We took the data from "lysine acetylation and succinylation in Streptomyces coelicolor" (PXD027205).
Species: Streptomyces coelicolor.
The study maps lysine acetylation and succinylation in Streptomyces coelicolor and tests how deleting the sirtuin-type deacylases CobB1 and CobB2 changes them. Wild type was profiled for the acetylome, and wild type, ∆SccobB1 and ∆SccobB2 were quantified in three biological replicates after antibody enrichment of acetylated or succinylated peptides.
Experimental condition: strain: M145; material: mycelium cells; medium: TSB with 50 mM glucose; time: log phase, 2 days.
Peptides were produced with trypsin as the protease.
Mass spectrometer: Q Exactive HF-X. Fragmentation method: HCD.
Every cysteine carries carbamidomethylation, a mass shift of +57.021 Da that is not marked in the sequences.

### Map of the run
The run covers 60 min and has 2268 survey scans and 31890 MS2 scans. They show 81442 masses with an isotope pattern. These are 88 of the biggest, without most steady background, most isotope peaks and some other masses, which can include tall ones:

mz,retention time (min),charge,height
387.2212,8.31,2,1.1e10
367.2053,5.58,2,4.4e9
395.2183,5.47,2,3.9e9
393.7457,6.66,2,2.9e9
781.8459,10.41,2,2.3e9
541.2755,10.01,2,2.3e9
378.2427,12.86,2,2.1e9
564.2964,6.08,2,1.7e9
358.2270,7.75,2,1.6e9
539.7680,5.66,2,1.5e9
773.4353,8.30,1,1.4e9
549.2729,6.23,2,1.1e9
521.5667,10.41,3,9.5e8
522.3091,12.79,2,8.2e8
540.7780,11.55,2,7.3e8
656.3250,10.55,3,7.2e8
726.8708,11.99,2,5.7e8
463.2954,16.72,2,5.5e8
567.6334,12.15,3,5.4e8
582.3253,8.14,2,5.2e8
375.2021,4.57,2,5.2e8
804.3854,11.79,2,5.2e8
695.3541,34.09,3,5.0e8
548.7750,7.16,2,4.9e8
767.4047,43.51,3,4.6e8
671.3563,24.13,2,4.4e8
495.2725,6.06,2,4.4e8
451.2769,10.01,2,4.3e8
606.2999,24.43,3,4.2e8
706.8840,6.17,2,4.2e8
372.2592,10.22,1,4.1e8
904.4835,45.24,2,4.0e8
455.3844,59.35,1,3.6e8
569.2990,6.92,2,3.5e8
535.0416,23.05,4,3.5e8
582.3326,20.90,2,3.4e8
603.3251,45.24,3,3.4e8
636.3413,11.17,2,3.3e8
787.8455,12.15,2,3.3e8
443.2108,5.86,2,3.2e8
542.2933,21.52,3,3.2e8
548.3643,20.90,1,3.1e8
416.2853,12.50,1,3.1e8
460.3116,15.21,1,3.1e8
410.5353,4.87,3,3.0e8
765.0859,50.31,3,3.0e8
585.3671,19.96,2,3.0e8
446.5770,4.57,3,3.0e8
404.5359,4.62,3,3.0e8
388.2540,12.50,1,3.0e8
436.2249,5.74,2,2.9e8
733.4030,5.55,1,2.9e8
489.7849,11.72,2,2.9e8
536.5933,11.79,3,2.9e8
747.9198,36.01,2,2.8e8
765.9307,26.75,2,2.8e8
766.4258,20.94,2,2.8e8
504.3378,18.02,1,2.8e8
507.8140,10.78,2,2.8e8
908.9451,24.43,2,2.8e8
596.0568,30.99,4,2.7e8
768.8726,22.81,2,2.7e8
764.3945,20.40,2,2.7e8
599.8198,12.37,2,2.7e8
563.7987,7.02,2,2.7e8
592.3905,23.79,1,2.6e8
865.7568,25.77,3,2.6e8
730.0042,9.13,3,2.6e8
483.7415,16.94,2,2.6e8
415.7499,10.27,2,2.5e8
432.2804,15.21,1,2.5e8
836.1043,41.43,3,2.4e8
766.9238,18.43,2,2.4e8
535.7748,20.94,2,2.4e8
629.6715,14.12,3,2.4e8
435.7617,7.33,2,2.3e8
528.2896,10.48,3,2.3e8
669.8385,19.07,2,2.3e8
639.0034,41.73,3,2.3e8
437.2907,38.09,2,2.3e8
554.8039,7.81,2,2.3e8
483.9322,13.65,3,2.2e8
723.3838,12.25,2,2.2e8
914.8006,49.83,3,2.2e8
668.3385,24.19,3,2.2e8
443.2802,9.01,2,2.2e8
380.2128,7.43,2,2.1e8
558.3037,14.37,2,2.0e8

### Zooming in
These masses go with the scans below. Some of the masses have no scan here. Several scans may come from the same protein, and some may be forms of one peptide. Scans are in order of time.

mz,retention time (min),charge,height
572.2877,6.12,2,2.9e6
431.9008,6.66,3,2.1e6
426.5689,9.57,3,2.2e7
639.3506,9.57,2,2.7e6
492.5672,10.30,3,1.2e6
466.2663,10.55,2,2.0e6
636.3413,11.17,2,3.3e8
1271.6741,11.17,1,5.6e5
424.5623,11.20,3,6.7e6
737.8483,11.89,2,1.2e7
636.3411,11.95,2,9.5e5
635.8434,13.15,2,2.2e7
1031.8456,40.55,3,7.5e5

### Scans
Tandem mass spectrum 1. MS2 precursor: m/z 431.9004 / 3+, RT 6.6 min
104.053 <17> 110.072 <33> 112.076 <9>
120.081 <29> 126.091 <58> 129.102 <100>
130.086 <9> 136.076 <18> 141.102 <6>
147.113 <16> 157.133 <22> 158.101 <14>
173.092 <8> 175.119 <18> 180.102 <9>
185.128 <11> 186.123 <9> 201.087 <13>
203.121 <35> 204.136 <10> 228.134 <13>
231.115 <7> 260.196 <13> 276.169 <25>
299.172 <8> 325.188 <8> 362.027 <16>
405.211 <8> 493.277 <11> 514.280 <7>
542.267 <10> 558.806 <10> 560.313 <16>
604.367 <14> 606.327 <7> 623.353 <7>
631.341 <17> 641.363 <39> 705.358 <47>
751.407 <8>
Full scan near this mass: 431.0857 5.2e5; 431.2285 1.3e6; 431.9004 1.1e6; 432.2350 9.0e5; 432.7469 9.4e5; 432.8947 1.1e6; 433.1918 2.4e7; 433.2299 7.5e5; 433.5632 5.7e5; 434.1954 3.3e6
Sequence: IAEFKPGK(ac)SM(ox)K
Conf.: fairly confident
Protein: BldKB, putative ABC transport system lipoprotein (bldKB, Q93IU2)
Peak assignments: 104.053: immonium M, 120.081: immonium F, 126.091: immonium K(ac)-NH3, 129.102: y1-H2O, 130.086: y1-NH3, 147.113: y1, 157.133: a2, 185.128: b2, 325.188: int PGK(ac), 405.211: int EFK, 641.363: y6-CH4SO, 705.358: y6

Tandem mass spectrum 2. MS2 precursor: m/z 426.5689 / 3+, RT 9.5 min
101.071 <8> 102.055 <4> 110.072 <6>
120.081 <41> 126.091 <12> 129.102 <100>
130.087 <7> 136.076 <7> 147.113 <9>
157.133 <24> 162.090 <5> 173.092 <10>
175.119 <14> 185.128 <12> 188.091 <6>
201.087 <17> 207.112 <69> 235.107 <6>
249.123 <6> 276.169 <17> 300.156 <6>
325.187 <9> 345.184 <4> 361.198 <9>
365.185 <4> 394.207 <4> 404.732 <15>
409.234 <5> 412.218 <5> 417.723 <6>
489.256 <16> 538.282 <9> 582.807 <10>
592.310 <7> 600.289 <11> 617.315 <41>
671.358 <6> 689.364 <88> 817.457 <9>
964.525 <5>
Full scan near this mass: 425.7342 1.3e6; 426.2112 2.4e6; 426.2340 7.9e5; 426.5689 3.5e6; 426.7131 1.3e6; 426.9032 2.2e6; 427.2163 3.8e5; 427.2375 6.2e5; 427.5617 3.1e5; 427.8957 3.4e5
Against scan 1, the neutral mass is about 15.99 Da lighter. Shared peaks include scan 1's b2 and y1. Moved by the same mass: that scan's y6 to 689.364.
Sequence: IAEFKPGK(ac)SMK
Conf.: confident
Protein: BldKB, putative ABC transport system lipoprotein (bldKB, Q93IU2)
Peak assignments: 102.055: immonium E, 120.081: immonium F, 126.091: immonium K(ac)-NH3, 129.102: y1-H2O, 130.087: y1-NH3, 147.113: y1, 157.133: a2, 185.128: b2, 325.187: int PGK(ac), 345.184: y6++, 365.185: y3, 409.234: y7++, 412.218: int PGK(ac)S, 538.282: y9-H2O++, 582.807: y10++, 592.310: y5, 671.358: y6-H2O, 689.364: y6, 817.457: y7, 964.525: y8

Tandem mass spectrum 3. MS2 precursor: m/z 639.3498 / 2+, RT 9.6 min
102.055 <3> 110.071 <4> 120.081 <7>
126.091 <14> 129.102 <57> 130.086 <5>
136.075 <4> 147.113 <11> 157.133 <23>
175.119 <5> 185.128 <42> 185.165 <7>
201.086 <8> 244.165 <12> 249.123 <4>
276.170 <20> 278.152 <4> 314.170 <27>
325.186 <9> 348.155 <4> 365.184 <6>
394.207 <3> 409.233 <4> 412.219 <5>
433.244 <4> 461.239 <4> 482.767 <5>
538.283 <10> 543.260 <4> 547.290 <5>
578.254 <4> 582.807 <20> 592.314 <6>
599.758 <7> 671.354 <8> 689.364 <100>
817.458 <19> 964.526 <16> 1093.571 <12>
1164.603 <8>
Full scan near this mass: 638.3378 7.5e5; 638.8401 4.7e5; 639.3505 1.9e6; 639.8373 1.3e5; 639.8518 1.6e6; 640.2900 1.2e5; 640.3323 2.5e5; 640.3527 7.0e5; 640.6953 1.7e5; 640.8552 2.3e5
Same neutral mass as scan 2, in a different charge state and at about the same time. Shared peaks include that scan's y1, y3, y5, y6, y7, y7++, y8 and y10++.
Sequence: IAEFKPGK(ac)SMK
Conf.: confident
Protein: BldKB, putative ABC transport system lipoprotein (bldKB, Q93IU2)
Peak assignments: 102.055: immonium E, 120.081: immonium F, 126.091: immonium K(ac)-NH3, 129.102: y1-H2O, 130.086: y1-NH3, 147.113: y1, 157.133: a2, 185.128: b2, 201.086: int AE, 276.170: int FK, 278.152: y2, 314.170: b3, 325.186: int PGK(ac), 348.155: y3-NH3, 365.184: y3, 409.233: y7++, 412.219: int PGK(ac)S, 433.244: a4, 461.239: b4, 482.767: y8++, 538.283: y9-H2O++, 543.260: int PGK(ac)SM, 547.290: y9++, 582.807: y10++, 592.314: y5, 671.354: y6-H2O, 689.364: y6, 817.458: y7, 964.526: y8, 1093.571: y9, 1164.603: y10

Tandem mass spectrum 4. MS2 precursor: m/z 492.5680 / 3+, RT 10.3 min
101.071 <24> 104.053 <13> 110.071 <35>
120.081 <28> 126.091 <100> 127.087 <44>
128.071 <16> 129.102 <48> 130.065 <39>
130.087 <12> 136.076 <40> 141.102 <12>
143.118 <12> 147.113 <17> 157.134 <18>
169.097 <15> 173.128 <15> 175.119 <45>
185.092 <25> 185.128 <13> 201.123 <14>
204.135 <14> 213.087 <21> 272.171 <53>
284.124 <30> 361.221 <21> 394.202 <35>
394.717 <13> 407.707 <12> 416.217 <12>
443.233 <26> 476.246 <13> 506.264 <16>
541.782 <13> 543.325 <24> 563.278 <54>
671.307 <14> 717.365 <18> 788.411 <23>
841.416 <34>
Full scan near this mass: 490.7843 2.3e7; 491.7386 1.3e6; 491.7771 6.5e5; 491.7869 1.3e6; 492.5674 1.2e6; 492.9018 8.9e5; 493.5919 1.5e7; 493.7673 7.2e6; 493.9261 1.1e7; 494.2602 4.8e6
Sequence: NTQWDPK(ac)SDSVR selected as M+1
Conf.: tentative
Protein: BldKB, putative ABC transport system lipoprotein (bldKB, Q93IU2), if the peptide is right
Peak assignments: 101.071: immonium Q, 126.091: immonium K(ac)-NH3, 143.118: immonium K(ac), 175.119: y1, 361.221: y3, 476.246: y4, 563.278: y5

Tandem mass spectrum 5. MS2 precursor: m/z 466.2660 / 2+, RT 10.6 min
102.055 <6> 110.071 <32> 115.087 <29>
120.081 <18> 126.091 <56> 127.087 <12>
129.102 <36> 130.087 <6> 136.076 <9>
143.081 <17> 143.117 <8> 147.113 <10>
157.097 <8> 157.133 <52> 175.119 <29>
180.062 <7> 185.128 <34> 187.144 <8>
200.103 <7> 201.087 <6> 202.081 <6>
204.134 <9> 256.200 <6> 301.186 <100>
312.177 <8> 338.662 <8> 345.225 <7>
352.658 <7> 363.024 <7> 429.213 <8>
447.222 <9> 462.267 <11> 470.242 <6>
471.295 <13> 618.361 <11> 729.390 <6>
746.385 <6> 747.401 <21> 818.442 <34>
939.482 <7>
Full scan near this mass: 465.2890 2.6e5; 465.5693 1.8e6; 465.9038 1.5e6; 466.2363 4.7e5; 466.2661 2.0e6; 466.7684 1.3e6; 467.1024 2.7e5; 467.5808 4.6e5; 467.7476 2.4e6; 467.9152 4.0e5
Against scan 2, this peptide measures about 346.17 Da lighter. Recurring here: that scan's b2 and y1. Moved by the same mass: scan 2's y7 to 471.295 (y4 here), y8 to 618.361 (y5 here).
Sequence: IAEFK(ac)PGK
Conf.: confident
Protein: BldKB, putative ABC transport system lipoprotein (bldKB, Q93IU2)
Peak assignments: 102.055: immonium E, 120.081: immonium F, 126.091: immonium K(ac)-NH3, 129.102: y1-H2O, 130.087: y1-NH3, 143.117: immonium K(ac), 147.113: y1, 157.133: a2, 185.128: b2, 201.087: int AE, 204.134: y2, 301.186: y3, 429.213: int EFK(ac)-H2O, 447.222: int EFK(ac), 471.295: y4, 618.361: y5, 729.390: y6-H2O, 747.401: y6, 818.442: y7

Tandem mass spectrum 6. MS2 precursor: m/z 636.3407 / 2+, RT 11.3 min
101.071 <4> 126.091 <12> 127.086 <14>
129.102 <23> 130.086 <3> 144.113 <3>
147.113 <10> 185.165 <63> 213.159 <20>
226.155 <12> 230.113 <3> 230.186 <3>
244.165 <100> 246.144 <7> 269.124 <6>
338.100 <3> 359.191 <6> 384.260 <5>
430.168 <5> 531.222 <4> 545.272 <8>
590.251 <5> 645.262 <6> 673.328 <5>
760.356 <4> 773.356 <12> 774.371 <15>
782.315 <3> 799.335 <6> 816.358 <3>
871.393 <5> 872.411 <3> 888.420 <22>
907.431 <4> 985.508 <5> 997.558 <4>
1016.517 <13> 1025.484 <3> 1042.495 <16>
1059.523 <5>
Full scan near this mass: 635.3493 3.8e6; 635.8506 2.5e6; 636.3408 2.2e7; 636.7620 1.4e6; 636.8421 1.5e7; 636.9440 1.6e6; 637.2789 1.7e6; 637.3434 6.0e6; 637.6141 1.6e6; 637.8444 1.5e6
Sequence: LVK(carb)NTQWDPK
Conf.: fairly confident
Protein: BldKB, putative ABC transport system lipoprotein (bldKB, Q93IU2)
Peak assignments: 101.071: immonium Q, 129.102: y1-H2O, 130.086: y1-NH3, 147.113: y1, 185.165: a2, 213.159: b2, 226.155: y2-H2O, 230.113: int TQ, 244.165: y2, 359.191: y3, 384.260: b3, 430.168: int QWD, 531.222: int TQWD, 545.272: y4, 673.328: y5, 774.371: y6, 871.393: y7-NH3, 888.420: y7, 1042.495: y8-NH3, 1059.523: y8

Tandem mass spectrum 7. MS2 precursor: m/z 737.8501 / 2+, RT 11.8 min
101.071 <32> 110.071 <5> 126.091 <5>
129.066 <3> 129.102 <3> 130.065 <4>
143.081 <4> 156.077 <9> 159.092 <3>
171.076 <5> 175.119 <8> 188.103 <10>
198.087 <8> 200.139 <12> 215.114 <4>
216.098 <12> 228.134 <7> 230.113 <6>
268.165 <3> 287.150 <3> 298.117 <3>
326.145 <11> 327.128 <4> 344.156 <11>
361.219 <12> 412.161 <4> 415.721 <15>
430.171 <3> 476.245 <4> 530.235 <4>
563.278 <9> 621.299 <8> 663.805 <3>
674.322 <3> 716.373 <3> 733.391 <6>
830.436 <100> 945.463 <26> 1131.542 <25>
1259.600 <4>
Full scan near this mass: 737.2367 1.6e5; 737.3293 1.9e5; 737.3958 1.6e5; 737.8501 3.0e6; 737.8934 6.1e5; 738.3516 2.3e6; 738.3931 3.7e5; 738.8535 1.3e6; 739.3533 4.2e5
Sequence: NTQWDPK(ac)SDSVR
Conf.: confident
Protein: BldKB, putative ABC transport system lipoprotein (bldKB, Q93IU2)
Peak assignments: 101.071: immonium Q, 126.091: immonium K(ac)-NH3, 159.092: immonium W, 175.119: y1, 188.103: a2, 198.087: b2-H2O, 216.098: b2, 230.113: int TQ, 268.165: int PK(ac), 326.145: b3-H2O, 327.128: b3-NH3, 344.156: b3, 361.219: y3, 415.721: y7++, 430.171: int QWD, 476.245: y4, 530.235: b4, 563.278: y5, 621.299: y10-H2O++, 830.436: y7, 945.463: y8, 1131.542: y9, 1259.600: y10

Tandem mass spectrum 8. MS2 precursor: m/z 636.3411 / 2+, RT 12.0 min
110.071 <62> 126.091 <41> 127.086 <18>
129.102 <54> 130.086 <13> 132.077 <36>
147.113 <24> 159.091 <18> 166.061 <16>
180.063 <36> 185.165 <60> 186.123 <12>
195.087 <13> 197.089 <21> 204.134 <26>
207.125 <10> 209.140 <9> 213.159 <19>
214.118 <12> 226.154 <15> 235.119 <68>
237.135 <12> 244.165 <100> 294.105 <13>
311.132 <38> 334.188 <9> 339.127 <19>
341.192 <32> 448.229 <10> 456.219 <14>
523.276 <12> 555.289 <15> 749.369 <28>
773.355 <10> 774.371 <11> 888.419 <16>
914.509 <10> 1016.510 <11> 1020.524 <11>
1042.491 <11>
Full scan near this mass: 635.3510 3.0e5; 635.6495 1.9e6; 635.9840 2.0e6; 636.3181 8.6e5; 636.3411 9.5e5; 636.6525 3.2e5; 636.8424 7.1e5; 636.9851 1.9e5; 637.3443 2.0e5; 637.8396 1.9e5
Same precursor as scan 6. Shared peaks include that scan's b2, y1, y2, y6 and y7.
Sequence: LVK(carb)NTQWDPK
Conf.: fairly confident
Protein: BldKB, putative ABC transport system lipoprotein (bldKB, Q93IU2)
Peak assignments: 129.102: y1-H2O, 130.086: y1-NH3, 147.113: y1, 159.091: immonium W, 185.165: a2, 213.159: b2, 226.154: y2-H2O, 244.165: y2, 774.371: y6, 888.419: y7, 1042.491: y8-NH3

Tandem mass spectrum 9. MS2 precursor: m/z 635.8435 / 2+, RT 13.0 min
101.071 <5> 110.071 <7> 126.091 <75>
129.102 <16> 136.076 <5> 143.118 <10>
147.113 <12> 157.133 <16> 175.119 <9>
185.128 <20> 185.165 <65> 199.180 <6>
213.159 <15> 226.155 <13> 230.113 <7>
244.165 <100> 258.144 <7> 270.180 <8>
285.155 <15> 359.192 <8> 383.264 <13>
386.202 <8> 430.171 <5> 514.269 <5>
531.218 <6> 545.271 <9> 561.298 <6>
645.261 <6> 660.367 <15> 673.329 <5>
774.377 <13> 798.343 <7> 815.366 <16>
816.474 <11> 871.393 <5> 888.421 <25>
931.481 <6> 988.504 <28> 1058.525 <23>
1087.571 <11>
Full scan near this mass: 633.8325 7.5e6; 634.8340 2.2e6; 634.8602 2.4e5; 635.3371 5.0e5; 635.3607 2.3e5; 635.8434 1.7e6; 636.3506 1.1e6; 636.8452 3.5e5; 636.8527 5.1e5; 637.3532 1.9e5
Relative to scan 6, this peptide measures about 0.99 Da lighter. Recurring here: that scan's b2, y1, y2, y3, y4, y5, y6 and y7. Shifted by that mass: scan 6's b3 to 383.264, y8 to 1058.525.
Sequence: LVK(ac)NTQWDPK
Conf.: confident
Protein: BldKB, putative ABC transport system lipoprotein (bldKB, Q93IU2)
Peak assignments: 101.071: immonium Q, 126.091: immonium K(ac)-NH3, 129.102: y1-H2O, 143.118: immonium K(ac), 147.113: y1, 185.165: a2, 213.159: b2, 226.155: y2-H2O, 230.113: int TQ, 244.165: y2, 270.180: int VK(ac), 285.155: int K(ac)N, 359.192: y3, 383.264: b3, 386.202: int K(ac)NT, 430.171: int QWD, 531.218: int TQWD, 545.271: y4, 673.329: y5, 774.377: y6, 871.393: y7-NH3, 888.421: y7, 1058.525: y8

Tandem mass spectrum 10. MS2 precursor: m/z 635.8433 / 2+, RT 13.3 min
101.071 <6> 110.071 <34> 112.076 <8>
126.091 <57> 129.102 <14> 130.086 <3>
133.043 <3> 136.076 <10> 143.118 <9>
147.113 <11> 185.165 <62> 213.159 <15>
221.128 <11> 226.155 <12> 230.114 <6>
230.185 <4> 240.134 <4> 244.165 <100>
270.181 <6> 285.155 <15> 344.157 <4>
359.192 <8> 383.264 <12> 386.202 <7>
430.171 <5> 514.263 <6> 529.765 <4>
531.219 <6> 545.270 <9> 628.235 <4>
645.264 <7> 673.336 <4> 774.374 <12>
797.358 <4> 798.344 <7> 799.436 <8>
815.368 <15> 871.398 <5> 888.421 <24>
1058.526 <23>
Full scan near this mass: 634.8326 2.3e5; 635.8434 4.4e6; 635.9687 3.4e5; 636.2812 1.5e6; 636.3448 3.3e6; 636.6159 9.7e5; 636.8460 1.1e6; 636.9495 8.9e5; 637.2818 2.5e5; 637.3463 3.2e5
The same precursor as scan 9 and at about the same time. Recurring here: scan 9's y1, y2, y3, y4, y5, y6, y7 and y8.
Sequence: LVK(ac)NTQWDPK
Conf.: confident
Protein: BldKB, putative ABC transport system lipoprotein (bldKB, Q93IU2)
Peak assignments: 101.071: immonium Q, 126.091: immonium K(ac)-NH3, 129.102: y1-H2O, 130.086: y1-NH3, 143.118: immonium K(ac), 147.113: y1, 185.165: a2, 213.159: b2, 226.155: y2-H2O, 230.114: int TQ, 244.165: y2, 270.181: int VK(ac), 285.155: int K(ac)N, 344.157: int NTQ, 359.192: y3, 383.264: b3, 386.202: int K(ac)NT, 430.171: int QWD, 514.263: b8++, 529.765: y8++, 531.219: int TQWD, 545.270: y4, 673.336: y5, 774.374: y6, 871.398: y7-NH3, 888.421: y7, 1058.526: y8

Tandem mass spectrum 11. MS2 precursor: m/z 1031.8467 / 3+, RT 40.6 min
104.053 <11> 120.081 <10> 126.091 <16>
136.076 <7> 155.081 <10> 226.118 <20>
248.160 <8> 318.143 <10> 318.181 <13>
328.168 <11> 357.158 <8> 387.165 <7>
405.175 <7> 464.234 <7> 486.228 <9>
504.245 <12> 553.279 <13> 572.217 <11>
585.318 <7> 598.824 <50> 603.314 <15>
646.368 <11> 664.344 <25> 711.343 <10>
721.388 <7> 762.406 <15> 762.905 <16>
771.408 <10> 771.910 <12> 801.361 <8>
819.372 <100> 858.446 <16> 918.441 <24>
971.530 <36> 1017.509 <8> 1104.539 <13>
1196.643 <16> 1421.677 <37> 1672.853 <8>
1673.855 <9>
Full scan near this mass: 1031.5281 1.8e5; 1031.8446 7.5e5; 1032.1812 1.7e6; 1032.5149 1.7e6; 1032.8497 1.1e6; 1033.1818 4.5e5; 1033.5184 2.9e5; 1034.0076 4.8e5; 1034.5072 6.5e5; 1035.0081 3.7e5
Sequence: FK(ac)TARPDLPQMLTMPGYSVVPEETDTK
Conf.: confident
Protein: BldKB, putative ABC transport system lipoprotein (bldKB, Q93IU2)
Peak assignments: 104.053: immonium M, 120.081: immonium F, 126.091: immonium K(ac)-NH3, 136.076: immonium Y, 155.081: int PG, 226.118: int PQ, 248.160: y2, 318.143: int PGY, 318.181: b2, 357.158: int PQM, 405.175: int PGYS, 464.234: y4, 504.245: int PGYSV, 572.217: int PEETD, 598.824: b10++, 603.314: int PGYSVV, 646.368: b5, 664.344: b11++, 711.343: y13++, 762.406: b13-H2O++, 762.905: b13-H2O++ isotope, 771.408: b13++, 771.910: b13++ isotope, 801.361: y7-H2O, 819.372: y7, 858.446: b7, 918.441: y8, 971.530: b8, 1017.509: y9, 1104.539: y10, 1196.643: b10, 1421.677: y13, 1672.853: b14, 1673.855: b14 isotope

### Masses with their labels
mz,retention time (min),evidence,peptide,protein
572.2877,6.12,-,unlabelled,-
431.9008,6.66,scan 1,IAEFKPGK(ac)SM(ox)K,bldKB
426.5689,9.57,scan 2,IAEFKPGK(ac)SMK,bldKB
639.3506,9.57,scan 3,IAEFKPGK(ac)SMK,bldKB
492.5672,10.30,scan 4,NTQWDPK(ac)SDSVR selected as M+1 (uncertain),"bldKB, if the peptide is right"
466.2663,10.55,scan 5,IAEFK(ac)PGK,bldKB
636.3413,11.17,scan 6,LVK(carb)NTQWDPK,bldKB
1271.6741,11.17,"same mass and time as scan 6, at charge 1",LVK(carb)NTQWDPK,bldKB
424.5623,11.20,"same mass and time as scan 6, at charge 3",LVK(carb)NTQWDPK,bldKB
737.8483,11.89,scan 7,NTQWDPK(ac)SDSVR,bldKB
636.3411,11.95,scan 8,LVK(carb)NTQWDPK,bldKB
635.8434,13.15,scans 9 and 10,LVK(ac)NTQWDPK,bldKB
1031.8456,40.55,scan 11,FK(ac)TARPDLPQMLTMPGYSVVPEETDTK,bldKB

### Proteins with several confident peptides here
- Scans 1, 2, 3, 5, 6, 7, 8, 9, 10 and 11: 5 peptides of BldKB, putative ABC transport system lipoprotein (bldKB, Q93IU2). These scans cover residues 220-246 and 261-286 of its 600 residues. Scan 4 may belong here too.